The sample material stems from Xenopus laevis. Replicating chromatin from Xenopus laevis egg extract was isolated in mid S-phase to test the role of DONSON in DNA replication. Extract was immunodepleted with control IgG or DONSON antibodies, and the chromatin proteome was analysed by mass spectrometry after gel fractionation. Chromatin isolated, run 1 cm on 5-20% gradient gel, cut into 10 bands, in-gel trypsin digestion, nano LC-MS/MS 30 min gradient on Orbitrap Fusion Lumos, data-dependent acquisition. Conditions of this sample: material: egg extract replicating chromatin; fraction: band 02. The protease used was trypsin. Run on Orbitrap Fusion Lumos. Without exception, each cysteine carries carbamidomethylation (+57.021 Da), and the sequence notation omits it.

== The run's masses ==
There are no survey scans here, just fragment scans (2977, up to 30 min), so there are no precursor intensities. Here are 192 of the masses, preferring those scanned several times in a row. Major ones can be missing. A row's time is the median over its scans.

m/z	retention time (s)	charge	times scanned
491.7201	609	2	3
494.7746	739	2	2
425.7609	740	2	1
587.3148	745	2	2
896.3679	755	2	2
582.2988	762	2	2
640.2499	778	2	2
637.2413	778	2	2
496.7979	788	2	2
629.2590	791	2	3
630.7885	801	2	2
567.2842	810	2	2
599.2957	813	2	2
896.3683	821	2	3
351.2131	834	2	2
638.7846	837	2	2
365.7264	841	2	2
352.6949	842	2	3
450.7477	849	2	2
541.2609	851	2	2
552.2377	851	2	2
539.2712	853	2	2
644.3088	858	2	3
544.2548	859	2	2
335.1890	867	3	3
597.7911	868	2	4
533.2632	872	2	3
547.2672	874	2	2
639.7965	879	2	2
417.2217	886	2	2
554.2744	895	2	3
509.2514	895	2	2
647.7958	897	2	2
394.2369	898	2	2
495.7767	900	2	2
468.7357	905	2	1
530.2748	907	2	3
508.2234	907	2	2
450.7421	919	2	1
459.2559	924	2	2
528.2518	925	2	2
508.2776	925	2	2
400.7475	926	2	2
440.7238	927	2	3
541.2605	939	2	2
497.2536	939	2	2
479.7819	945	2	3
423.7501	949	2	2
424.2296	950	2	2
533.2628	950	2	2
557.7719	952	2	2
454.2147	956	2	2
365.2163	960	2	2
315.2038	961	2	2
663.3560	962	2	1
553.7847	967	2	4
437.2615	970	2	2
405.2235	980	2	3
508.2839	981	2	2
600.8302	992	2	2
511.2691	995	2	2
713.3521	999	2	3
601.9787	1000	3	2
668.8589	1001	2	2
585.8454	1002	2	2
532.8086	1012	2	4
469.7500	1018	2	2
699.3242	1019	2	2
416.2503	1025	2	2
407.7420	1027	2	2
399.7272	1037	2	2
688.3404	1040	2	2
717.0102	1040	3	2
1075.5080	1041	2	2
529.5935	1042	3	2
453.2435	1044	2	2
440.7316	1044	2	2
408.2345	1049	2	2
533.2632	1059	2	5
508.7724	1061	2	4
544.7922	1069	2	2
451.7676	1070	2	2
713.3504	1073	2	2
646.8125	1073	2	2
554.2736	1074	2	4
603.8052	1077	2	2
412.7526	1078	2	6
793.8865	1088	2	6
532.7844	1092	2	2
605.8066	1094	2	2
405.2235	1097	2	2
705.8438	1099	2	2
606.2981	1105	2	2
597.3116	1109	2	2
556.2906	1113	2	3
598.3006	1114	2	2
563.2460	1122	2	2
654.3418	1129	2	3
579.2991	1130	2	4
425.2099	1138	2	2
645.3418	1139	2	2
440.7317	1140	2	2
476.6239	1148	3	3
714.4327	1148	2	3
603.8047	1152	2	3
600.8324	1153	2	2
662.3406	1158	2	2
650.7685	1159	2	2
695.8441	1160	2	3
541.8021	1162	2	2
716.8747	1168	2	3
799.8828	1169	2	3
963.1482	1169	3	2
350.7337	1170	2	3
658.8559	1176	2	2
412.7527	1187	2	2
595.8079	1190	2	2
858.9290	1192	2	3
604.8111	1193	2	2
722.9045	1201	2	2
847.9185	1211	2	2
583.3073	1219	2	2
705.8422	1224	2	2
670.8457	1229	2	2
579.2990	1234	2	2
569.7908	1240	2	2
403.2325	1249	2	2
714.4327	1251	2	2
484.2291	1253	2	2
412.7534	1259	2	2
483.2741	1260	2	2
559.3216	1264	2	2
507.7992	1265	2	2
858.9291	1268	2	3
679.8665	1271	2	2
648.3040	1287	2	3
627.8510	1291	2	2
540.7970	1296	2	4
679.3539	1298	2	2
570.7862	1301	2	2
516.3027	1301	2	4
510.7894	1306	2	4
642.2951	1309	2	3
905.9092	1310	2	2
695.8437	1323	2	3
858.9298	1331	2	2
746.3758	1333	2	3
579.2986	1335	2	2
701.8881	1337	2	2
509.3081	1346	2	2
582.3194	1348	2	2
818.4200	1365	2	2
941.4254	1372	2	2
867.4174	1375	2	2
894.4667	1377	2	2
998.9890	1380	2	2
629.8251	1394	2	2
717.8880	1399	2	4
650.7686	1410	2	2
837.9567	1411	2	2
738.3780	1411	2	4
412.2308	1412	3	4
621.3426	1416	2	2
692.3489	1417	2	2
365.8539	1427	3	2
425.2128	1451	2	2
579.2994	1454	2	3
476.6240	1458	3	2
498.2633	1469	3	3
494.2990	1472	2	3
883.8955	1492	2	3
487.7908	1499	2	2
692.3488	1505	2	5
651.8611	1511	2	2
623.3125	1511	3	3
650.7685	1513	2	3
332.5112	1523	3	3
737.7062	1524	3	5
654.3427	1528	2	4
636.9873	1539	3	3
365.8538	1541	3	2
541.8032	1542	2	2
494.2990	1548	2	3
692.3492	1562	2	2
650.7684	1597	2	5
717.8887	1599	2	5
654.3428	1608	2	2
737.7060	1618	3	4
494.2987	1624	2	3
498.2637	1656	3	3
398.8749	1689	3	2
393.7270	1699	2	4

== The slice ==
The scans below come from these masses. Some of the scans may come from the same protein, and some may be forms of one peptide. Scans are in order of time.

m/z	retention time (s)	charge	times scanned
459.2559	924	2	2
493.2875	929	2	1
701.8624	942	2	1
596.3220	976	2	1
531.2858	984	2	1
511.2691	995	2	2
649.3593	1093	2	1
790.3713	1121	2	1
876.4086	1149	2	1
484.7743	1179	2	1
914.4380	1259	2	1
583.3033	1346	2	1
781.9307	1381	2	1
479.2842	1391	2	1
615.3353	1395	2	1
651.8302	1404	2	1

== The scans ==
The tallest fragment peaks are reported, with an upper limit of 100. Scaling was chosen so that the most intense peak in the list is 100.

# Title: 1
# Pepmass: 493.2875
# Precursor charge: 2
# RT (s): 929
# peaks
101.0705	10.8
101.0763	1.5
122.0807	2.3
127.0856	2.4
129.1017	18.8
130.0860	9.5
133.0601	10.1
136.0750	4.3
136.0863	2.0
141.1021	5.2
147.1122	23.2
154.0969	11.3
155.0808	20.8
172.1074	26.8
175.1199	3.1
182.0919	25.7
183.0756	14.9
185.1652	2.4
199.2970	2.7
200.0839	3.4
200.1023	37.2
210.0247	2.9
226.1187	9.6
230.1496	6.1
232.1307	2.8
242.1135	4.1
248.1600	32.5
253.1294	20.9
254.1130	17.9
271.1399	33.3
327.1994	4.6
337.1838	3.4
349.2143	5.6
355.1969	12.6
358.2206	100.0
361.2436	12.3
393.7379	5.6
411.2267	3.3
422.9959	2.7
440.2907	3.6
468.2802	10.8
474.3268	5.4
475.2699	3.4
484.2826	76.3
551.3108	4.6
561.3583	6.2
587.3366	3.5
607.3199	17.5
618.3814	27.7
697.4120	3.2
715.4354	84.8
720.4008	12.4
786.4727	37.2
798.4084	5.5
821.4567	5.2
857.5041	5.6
Proposed sequence: QAAPGSIITK (confidence 99%)
Protein: Protein ELYS (ahctf1, Q5U249)
Annotated peaks:
- 147.1122: y(1)
- 248.1600: y(2)
- 361.2436: y(3)
- 474.3268: y(4)
- 561.3583: y(5)
- 618.3814: y(6)
- 715.4354: y(7)
- 358.2206: y(7)(2+)
- 786.4727: y(8)
- 393.7379: y(8)(2+)
- 857.5041: y(9)
- 200.1023: b(2)
- 271.1399: b(3)
- 129.1017: y(1)-H2O
- 130.0860: y(1)-NH3
- 230.1496: y(2)-H2O
- 349.2143: y(7)-H2O(2+)
- 182.0919: b(2)-H2O
- 183.0756: b(2)-NH3
- 253.1294: b(3)-H2O
- 254.1130: b(3)-NH3
- 607.3199: b(7)-H2O
- 720.4008: b(8)-H2O
- 821.4567: b(9)-H2O
- 101.0705: a(1)
- 172.1074: a(2)
- 484.2826: p-H2O(2+)
- 127.0856: int(PG-CO)
- 155.0808: int(PG)
- 226.1187: int(APG)
- 242.1135: int(PGS)
- 355.1969: int(PGSI)
- 468.2802: int(PGSII)

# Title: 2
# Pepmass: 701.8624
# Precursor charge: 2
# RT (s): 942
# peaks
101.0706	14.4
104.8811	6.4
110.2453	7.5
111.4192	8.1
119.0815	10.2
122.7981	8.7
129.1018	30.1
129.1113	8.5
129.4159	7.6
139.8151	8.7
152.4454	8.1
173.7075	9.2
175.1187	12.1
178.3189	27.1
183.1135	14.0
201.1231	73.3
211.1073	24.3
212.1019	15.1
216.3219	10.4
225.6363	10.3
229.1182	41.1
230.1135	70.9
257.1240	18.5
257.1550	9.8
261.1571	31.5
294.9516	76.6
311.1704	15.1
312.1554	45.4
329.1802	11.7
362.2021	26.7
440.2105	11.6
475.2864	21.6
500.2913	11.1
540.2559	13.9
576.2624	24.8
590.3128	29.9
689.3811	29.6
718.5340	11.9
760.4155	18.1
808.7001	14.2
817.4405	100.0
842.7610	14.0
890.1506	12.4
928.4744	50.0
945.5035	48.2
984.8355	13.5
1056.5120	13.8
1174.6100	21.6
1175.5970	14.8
Proposed sequence: EVTQQGAVDLTNK (confidence 99%)
Protein: Protein ELYS (ahctf1, Q5U249)
Annotated peaks:
- 261.1571: y(2)
- 362.2021: y(3)
- 475.2864: y(4)
- 590.3128: y(5)
- 689.3811: y(6)
- 760.4155: y(7)
- 817.4405: y(8)
- 945.5035: y(9)
- 1174.6100: y(11)
- 229.1182: b(2)
- 129.1018: y(1)-H2O
- 928.4744: y(9)-NH3
- 211.1073: b(2)-H2O
- 312.1554: b(3)-H2O
- 440.2105: b(4)-H2O
- 201.1231: a(2)
- 212.1019: int(TQ-H2O)
- 230.1135: int(TQ)
- 257.1240: int(QQ)
- 311.1704: int(VTQ-H2O)
- 329.1802: int(VTQ)
- 101.0706: immonium Q

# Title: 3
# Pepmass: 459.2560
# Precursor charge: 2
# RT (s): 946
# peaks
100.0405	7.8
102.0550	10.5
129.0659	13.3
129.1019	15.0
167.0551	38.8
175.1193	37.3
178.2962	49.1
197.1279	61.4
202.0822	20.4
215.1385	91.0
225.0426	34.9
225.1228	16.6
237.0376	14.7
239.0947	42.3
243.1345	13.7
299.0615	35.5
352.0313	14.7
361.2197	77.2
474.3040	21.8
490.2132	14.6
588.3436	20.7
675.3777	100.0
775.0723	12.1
Proposed sequence: EISNISVR (confidence 95%)
Protein: Protein ELYS (ahctf1, Q5U249)
Annotated peaks:
- 175.1193: y(1)
- 361.2197: y(3)
- 474.3040: y(4)
- 588.3436: y(5)
- 675.3777: y(6)
- 243.1345: b(2)
- 225.1228: b(2)-H2O
- 102.0550: a(1)
- 215.1385: a(2)
- 202.0822: int(SN)

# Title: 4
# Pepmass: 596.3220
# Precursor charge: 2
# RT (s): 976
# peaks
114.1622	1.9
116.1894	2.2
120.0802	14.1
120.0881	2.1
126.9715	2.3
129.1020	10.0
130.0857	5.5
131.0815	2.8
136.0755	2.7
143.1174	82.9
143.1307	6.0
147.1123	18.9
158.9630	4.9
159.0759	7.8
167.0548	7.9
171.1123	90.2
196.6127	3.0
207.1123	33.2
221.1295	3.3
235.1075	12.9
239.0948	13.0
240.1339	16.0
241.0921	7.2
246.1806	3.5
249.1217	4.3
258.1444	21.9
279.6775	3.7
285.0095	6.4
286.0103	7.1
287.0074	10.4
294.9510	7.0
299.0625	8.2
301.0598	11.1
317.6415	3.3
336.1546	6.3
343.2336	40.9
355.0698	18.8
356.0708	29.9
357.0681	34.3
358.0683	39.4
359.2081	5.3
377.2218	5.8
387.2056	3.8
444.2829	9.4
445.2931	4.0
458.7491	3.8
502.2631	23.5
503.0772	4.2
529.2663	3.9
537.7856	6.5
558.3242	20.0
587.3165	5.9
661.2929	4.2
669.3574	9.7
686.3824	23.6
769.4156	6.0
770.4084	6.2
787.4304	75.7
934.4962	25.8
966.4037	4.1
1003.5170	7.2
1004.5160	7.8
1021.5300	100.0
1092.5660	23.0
Proposed sequence: VASFTQNTPVK (confidence 99%)
Protein: Protein ELYS (ahctf1, Q5U249)
Annotated peaks:
- 147.1123: y(1)
- 246.1806: y(2)
- 343.2336: y(3)
- 444.2829: y(4)
- 558.3242: y(5)
- 686.3824: y(6)
- 787.4304: y(7)
- 934.4962: y(8)
- 1021.5300: y(9)
- 1092.5660: y(10)
- 171.1123: b(2)
- 258.1444: b(3)
- 129.1020: y(1)-H2O
- 130.0857: y(1)-NH3
- 669.3574: y(6)-NH3
- 769.4156: y(7)-H2O
- 770.4084: y(7)-NH3
- 458.7491: y(8)-H2O(2+)
- 1003.5170: y(9)-H2O
- 502.2631: y(9)-H2O(2+)
- 537.7856: y(10)-H2O(2+)
- 240.1339: b(3)-H2O
- 387.2056: b(4)-H2O
- 143.1174: a(2)
- 587.3165: p-H2O(2+)
- 131.0815: int(AS-CO)
- 159.0759: int(AS)
- 207.1123: int(SF-CO)
- 221.1295: int(FT-CO)
- 235.1075: int(SF)
- 249.1217: int(FT)
- 336.1546: int(SFT)
- 120.0802: immonium F
- 1004.5160: y(9)-H2O 13C

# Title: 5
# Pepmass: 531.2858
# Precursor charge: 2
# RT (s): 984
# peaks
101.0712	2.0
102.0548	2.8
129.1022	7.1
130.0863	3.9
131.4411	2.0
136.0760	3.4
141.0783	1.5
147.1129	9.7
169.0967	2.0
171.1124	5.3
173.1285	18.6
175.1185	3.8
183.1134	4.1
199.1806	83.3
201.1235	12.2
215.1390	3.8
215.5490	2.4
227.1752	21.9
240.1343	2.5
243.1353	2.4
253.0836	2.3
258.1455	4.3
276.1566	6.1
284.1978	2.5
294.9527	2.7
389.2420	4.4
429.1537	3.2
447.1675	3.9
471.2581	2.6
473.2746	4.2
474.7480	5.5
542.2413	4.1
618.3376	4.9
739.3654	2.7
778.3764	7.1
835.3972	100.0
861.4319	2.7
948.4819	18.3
Proposed sequence: LLGCQTIEK (confidence 99%)
Protein: Protein ELYS (ahctf1, Q5U249)
Annotated peaks:
- 147.1129: y(1)
- 276.1566: y(2)
- 389.2420: y(3)
- 618.3376: y(5)
- 778.3764: y(6)
- 835.3972: y(7)
- 948.4819: y(8)
- 474.7480: y(8)(2+)
- 227.1752: b(2)
- 284.1978: b(3)
- 129.1022: y(1)-H2O
- 130.0863: y(1)-NH3
- 258.1455: y(2)-H2O
- 199.1806: a(2)
- 171.1124: int(LG)
- 215.1390: int(TI)
- 243.1353: int(IE)
- 447.1675: int(GCQT)
- 101.0712: immonium Q
- 102.0548: immonium E

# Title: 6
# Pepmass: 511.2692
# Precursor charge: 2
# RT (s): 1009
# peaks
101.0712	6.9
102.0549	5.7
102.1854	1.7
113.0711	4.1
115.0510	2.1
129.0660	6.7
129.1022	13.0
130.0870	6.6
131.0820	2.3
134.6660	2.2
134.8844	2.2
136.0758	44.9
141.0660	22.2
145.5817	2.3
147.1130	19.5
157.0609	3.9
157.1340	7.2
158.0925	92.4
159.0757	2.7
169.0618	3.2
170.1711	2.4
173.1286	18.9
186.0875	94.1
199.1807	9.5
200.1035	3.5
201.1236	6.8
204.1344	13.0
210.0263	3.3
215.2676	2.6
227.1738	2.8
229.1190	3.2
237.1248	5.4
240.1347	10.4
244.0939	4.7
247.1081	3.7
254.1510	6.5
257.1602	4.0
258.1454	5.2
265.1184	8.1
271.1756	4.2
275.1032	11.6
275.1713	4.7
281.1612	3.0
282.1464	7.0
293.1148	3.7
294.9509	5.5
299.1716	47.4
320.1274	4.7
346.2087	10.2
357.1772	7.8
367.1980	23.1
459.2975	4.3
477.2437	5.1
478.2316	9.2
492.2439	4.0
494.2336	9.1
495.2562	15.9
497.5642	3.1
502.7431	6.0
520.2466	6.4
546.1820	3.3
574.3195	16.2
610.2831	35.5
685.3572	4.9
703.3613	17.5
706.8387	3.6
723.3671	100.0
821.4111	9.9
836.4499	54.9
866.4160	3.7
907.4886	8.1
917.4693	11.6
Proposed sequence: NAILDQYGK (confidence 99%)
Protein: Protein ELYS (ahctf1, Q5U249)
Annotated peaks:
- 147.1130: y(1)
- 204.1344: y(2)
- 367.1980: y(3)
- 495.2562: y(4)
- 610.2831: y(5)
- 723.3671: y(6)
- 836.4499: y(7)
- 907.4886: y(8)
- 186.0875: b(2)
- 299.1716: b(3)
- 129.1022: y(1)-H2O
- 130.0870: y(1)-NH3
- 477.2437: y(4)-H2O
- 478.2316: y(4)-NH3
- 169.0618: b(2)-NH3
- 281.1612: b(3)-H2O
- 282.1464: b(3)-NH3
- 158.0925: a(2)
- 271.1756: a(3)
- 199.1807: int(IL-CO)
- 201.1236: int(LD-CO)
- 227.1738: int(IL)
- 229.1190: int(LD)
- 244.0939: int(DQ)
- 357.1772: int(LDQ)
- 101.0712: immonium Q
- 136.0758: immonium Y

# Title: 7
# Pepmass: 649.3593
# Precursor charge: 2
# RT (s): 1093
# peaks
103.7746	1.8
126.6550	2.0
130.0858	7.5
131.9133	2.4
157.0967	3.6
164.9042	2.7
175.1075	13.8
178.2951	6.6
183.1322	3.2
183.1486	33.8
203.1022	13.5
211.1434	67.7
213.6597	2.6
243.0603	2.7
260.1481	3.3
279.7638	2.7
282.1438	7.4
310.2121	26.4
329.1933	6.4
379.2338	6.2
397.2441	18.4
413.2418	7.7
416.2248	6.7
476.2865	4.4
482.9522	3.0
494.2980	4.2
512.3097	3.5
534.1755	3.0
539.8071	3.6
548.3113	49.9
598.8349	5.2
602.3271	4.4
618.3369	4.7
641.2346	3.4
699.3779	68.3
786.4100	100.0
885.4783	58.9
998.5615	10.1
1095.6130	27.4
Proposed sequence: TTPLVSPSVSPGR (confidence 99%)
Protein: Protein ELYS (ahctf1, Q5U249)
Annotated peaks:
- 329.1933: y(3)
- 416.2248: y(4)
- 602.3271: y(6)
- 699.3779: y(7)
- 786.4100: y(8)
- 885.4783: y(9)
- 998.5615: y(10)
- 1095.6130: y(11)
- 548.3113: y(11)(2+)
- 598.8349: y(12)(2+)
- 203.1022: b(2)
- 413.2418: b(4)
- 512.3097: b(5)
- 282.1438: b(3)-H2O
- 494.2980: b(5)-H2O
- 175.1075: a(2)
- 183.1486: int(PL-CO)
- 211.1434: int(PL)
- 310.2121: int(PLV)
- 397.2441: int(PLVS)

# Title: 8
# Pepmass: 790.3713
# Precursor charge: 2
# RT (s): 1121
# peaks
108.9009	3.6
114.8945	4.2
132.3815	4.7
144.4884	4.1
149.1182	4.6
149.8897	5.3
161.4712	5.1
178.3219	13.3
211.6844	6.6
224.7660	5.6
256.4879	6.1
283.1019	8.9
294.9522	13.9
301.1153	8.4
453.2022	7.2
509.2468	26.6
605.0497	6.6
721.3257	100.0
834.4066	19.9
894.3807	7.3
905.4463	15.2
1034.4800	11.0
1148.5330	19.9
Proposed sequence: SGSSLNEAIPDGYNR (confidence 90%)
Protein: Protein ELYS (ahctf1, Q5U249)
Annotated peaks:
- 509.2468: y(4)
- 721.3257: y(6)
- 834.4066: y(7)
- 905.4463: y(8)
- 1034.4800: y(9)
- 1148.5330: y(10)
- 301.1153: b(4)-H2O

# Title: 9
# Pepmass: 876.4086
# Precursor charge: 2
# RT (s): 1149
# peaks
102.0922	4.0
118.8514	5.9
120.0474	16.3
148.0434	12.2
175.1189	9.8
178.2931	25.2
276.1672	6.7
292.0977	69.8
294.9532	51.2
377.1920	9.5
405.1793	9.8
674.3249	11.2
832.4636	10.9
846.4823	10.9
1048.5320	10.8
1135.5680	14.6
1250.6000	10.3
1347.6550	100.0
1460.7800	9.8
Proposed sequence: SGM(ox)LPDSSDETVQLTR (confidence 99%)
Protein: Protein ELYS (ahctf1, Q5U249)
Annotated peaks:
- 175.1189: y(1)
- 276.1672: y(2)
- 846.4823: y(7)
- 1048.5320: y(9)
- 1135.5680: y(10)
- 1250.6000: y(11)
- 1347.6550: y(12)
- 674.3249: y(12)(2+)
- 292.0977: b(3)
- 405.1793: b(4)

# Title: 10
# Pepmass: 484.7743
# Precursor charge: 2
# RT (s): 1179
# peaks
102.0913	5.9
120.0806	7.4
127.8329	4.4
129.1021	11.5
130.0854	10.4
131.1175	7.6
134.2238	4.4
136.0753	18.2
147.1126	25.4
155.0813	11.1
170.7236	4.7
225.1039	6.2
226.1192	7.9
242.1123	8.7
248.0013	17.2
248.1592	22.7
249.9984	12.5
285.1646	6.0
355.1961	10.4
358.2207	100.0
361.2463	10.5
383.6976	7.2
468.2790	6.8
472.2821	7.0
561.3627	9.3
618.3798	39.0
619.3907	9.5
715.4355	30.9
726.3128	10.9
Relative to scan 1, the neutral mass is about 17.03 Da lighter. Shared peaks include that scan's y(1), y(2), y(3), y(5), y(6), y(7) and y(7)(2+).
Proposed sequence: (pyro)-QAAPGSIITK (confidence 99%)
Protein: Protein ELYS (ahctf1, Q5U249)
Annotated peaks:
- 147.1126: y(1)
- 248.1592: y(2)
- 361.2463: y(3)
- 561.3627: y(5)
- 618.3798: y(6)
- 715.4355: y(7)
- 358.2207: y(7)(2+)
- 129.1021: y(1)-H2O
- 130.0854: y(1)-NH3
- 155.0813: a(2)
- 226.1192: a(3)
- 242.1123: int(PGS)
- 355.1961: int(PGSI)
- 468.2790: int(PGSII)

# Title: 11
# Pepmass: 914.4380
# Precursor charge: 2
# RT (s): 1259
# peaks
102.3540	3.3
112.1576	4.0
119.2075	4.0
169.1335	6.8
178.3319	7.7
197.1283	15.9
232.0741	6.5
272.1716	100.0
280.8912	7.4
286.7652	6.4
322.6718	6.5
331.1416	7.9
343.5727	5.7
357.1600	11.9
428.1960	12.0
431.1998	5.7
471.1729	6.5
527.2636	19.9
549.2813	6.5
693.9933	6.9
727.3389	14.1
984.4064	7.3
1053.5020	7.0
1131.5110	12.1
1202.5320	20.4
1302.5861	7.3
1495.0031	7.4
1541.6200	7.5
Proposed sequence: VPVCAVAFQEPENDPR (confidence 90%)
Protein: Protein ELYS (ahctf1, Q5U249)
Annotated peaks:
- 272.1716: y(2)
- 727.3389: y(6)
- 1131.5110: y(9)
- 1202.5320: y(10)
- 197.1283: b(2)
- 527.2636: b(5)
- 169.1335: a(2)
- 232.0741: int(CA)
- 331.1416: int(VCA)
- 357.1600: int(PVC)
- 428.1960: int(PVCA)

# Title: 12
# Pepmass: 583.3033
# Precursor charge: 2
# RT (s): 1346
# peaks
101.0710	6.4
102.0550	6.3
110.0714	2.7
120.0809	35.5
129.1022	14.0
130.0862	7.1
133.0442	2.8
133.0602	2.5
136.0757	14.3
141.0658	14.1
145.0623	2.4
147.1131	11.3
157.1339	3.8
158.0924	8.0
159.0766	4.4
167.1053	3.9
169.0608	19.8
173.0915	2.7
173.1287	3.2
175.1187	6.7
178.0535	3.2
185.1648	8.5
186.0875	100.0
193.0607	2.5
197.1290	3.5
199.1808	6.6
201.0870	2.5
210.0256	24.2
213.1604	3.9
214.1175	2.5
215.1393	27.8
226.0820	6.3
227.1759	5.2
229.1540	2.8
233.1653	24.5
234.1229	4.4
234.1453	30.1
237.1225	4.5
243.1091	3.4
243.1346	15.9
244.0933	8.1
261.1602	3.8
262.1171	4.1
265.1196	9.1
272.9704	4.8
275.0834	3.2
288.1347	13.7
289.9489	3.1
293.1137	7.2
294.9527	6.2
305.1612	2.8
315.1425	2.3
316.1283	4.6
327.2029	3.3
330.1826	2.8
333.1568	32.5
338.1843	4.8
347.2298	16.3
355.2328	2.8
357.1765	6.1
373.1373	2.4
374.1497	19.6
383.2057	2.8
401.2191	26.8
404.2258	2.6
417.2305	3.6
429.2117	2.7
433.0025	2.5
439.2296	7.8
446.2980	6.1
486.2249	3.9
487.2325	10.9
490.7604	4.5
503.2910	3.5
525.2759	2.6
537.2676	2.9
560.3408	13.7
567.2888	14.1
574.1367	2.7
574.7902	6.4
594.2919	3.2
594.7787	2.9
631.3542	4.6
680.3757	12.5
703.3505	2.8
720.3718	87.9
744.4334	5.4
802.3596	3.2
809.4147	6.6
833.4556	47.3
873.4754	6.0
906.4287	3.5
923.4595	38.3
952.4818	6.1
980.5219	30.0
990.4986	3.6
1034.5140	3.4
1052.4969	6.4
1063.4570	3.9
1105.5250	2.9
Proposed sequence: ANFICNVLSK (confidence 99%)
Protein: Protein ELYS (ahctf1, Q5U249)
Annotated peaks:
- 147.1131: y(1)
- 234.1453: y(2)
- 347.2298: y(3)
- 446.2980: y(4)
- 560.3408: y(5)
- 720.3718: y(6)
- 833.4556: y(7)
- 417.2305: y(7)(2+)
- 980.5219: y(8)
- 186.0875: b(2)
- 333.1568: b(3)
- 129.1022: y(1)-H2O
- 130.0862: y(1)-NH3
- 703.3505: y(6)-NH3
- 169.0608: b(2)-NH3
- 315.1425: b(3)-H2O
- 316.1283: b(3)-NH3
- 429.2117: b(4)-NH3
- 802.3596: b(7)-NH3
- 158.0924: a(2)
- 305.1612: a(3)
- 574.7902: p-NH3(2+)
- 185.1648: int(VL-CO)
- 213.1604: int(VL)
- 214.1175: int(NV)
- 233.1653: int(FI-CO)
- 234.1229: int(NF-CO)
- 261.1602: int(FI)
- 262.1171: int(NF)
- 275.0834: int(CN)
- 327.2029: int(NVL)
- 374.1497: int(CNV)
- 487.2325: int(ICNV)
- 120.0809: immonium F
- 133.0442: immonium C(cam)

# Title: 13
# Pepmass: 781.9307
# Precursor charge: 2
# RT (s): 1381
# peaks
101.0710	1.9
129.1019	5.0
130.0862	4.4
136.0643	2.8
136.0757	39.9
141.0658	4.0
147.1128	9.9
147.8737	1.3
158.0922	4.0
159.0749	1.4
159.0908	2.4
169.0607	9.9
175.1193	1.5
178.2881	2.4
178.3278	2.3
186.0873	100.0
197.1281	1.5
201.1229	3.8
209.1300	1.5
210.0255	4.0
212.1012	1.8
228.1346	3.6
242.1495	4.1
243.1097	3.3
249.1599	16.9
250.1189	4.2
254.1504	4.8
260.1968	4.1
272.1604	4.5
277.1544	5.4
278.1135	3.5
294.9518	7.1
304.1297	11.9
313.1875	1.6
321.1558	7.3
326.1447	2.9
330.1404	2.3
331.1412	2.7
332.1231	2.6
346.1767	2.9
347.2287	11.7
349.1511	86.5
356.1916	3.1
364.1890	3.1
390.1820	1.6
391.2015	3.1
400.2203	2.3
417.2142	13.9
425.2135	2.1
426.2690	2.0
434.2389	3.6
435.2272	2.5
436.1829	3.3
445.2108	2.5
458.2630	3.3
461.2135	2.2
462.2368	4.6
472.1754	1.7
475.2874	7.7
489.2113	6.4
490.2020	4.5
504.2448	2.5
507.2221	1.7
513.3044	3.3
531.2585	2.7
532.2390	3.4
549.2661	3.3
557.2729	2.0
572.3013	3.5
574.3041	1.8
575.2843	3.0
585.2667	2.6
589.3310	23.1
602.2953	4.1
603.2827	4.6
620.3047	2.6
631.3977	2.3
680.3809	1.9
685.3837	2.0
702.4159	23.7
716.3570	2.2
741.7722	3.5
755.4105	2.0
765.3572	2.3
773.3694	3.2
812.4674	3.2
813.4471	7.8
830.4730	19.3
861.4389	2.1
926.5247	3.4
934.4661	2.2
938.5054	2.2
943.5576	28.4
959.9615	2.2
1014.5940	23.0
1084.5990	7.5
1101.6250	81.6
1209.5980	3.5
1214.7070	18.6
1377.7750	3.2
Proposed sequence: ANYISALQLNQSLK (confidence 99%)
Protein: Protein ELYS (ahctf1, Q5U249)
Annotated peaks:
- 147.1128: y(1)
- 260.1968: y(2)
- 347.2287: y(3)
- 475.2874: y(4)
- 589.3310: y(5)
- 702.4159: y(6)
- 830.4730: y(7)
- 943.5576: y(8)
- 1014.5940: y(9)
- 1101.6250: y(10)
- 1214.7070: y(11)
- 1377.7750: y(12)
- 186.0873: b(2)
- 349.1511: b(3)
- 462.2368: b(4)
- 549.2661: b(5)
- 620.3047: b(6)
- 861.4389: b(8)
- 129.1019: y(1)-H2O
- 130.0862: y(1)-NH3
- 458.2630: y(4)-NH3
- 572.3013: y(5)-NH3
- 685.3837: y(6)-NH3
- 812.4674: y(7)-H2O
- 813.4471: y(7)-NH3
- 926.5247: y(8)-NH3
- 1084.5990: y(10)-NH3
- 680.3809: y(12)-H2O(2+)
- 169.0607: b(2)-NH3
- 331.1412: b(3)-H2O
- 332.1231: b(3)-NH3
- 445.2108: b(4)-NH3
- 531.2585: b(5)-H2O
- 532.2390: b(5)-NH3
- 602.2953: b(6)-H2O
- 603.2827: b(6)-NH3
- 716.3570: b(7)-NH3
- 158.0922: a(2)
- 321.1558: a(3)
- 434.2389: a(4)
- 141.0658: int(SA-H2O)
- 159.0749: int(SA)
- 201.1229: int(IS)
- 228.1346: int(LN)
- 242.1495: int(LQ)
- 243.1097: int(NQ)
- 249.1599: int(YI-CO)
- 250.1189: int(NY-CO)
- 254.1504: int(ISA-H2O)
- 272.1604: int(ISA)
- 277.1544: int(YI)
- 278.1135: int(NY)
- 313.1875: int(ALQ)
- 330.1404: int(NQS)
- 346.1767: int(YIS-H2O)
- 356.1916: int(QLN)
- 364.1890: int(YIS)
- 400.2203: int(SALQ)
- 426.2690: int(ALQL)
- 435.2272: int(YISA)
- 101.0710: immonium Q
- 136.0757: immonium Y

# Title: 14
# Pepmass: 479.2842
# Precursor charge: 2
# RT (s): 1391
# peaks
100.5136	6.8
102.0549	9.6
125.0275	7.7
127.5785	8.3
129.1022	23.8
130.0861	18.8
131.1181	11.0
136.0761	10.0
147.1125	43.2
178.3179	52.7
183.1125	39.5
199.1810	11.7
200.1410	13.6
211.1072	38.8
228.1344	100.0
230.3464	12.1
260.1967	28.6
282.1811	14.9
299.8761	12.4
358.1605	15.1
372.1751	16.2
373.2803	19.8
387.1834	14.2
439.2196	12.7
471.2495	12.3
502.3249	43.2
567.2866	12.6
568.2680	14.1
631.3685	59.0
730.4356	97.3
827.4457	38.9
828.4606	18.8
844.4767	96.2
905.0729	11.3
Proposed sequence: LNVEELLK (confidence 99%)
Protein: Protein ELYS (ahctf1, Q5U249)
Annotated peaks:
- 147.1125: y(1)
- 260.1967: y(2)
- 373.2803: y(3)
- 502.3249: y(4)
- 631.3685: y(5)
- 730.4356: y(6)
- 844.4767: y(7)
- 228.1344: b(2)
- 129.1022: y(1)-H2O
- 130.0861: y(1)-NH3
- 827.4457: y(7)-NH3
- 211.1072: b(2)-NH3
- 439.2196: b(4)-NH3
- 568.2680: b(5)-NH3
- 200.1410: a(2)
- 358.1605: int(VEE)
- 372.1751: int(EEL)
- 102.0549: immonium E

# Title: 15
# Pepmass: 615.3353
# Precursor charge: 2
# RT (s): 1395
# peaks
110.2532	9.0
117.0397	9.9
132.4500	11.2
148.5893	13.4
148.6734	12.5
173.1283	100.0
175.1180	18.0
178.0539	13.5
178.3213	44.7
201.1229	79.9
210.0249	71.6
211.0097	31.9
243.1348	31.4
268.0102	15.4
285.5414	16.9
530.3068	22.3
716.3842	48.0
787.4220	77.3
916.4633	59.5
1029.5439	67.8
Proposed sequence: SILEAWNLQR (confidence 99%)
Protein: Protein ELYS (ahctf1, Q5U249)
Annotated peaks:
- 175.1180: y(1)
- 530.3068: y(4)
- 716.3842: y(5)
- 787.4220: y(6)
- 916.4633: y(7)
- 1029.5439: y(8)
- 201.1229: b(2)
- 173.1283: a(2)
- 243.1348: int(LE)

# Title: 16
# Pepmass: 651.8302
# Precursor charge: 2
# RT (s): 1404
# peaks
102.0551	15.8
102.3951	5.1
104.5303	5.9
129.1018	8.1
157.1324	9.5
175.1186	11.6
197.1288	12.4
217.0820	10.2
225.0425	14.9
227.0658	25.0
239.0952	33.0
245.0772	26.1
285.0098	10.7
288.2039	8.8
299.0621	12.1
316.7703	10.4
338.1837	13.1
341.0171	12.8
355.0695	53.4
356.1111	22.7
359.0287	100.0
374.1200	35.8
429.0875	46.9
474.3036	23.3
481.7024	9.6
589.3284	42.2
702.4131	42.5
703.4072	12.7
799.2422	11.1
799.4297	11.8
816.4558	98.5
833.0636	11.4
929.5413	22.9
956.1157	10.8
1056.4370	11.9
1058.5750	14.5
Proposed sequence: EDEINLDSVLR (confidence 99%)
Protein: Protein ELYS (ahctf1, Q5U249)
Annotated peaks:
- 175.1186: y(1)
- 288.2039: y(2)
- 474.3036: y(4)
- 589.3284: y(5)
- 702.4131: y(6)
- 816.4558: y(7)
- 929.5413: y(8)
- 1058.5750: y(9)
- 245.0772: b(2)
- 374.1200: b(3)
- 799.4297: y(7)-NH3
- 227.0658: b(2)-H2O
- 356.1111: b(3)-H2O
- 102.0551: a(1)
- 217.0820: a(2)

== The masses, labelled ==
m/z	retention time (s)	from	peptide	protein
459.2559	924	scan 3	EISNISVR	ahctf1
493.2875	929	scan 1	QAAPGSIITK	ahctf1
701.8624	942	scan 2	EVTQQGAVDLTNK	ahctf1
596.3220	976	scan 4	VASFTQNTPVK	ahctf1
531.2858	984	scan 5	LLGCQTIEK	ahctf1
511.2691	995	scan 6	NAILDQYGK	ahctf1
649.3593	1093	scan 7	TTPLVSPSVSPGR	ahctf1
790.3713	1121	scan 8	SGSSLNEAIPDGYNR	ahctf1
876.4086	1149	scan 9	SGM(ox)LPDSSDETVQLTR	ahctf1
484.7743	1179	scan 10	(pyro)-QAAPGSIITK	ahctf1
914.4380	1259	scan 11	VPVCAVAFQEPENDPR	ahctf1
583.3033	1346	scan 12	ANFICNVLSK	ahctf1
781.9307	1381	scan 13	ANYISALQLNQSLK	ahctf1
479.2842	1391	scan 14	LNVEELLK	ahctf1
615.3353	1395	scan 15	SILEAWNLQR	ahctf1
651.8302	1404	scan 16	EDEINLDSVLR	ahctf1

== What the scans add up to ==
- Scans 1, 2, 3, 4, 5, 6, 7, 8, 9, 10, 11, 12, 13, 14, 15 and 16: 15 peptides of Protein ELYS (ahctf1, Q5U249). These scans cover residues 25-35, 265-280, 349-357, 504-518, 642-654, 674-689, 886-895, 901-908, 959-972, 991-999, 1038-1057, 1206-1218, 1273-1283 and 1308-1315 of its 2408 residues.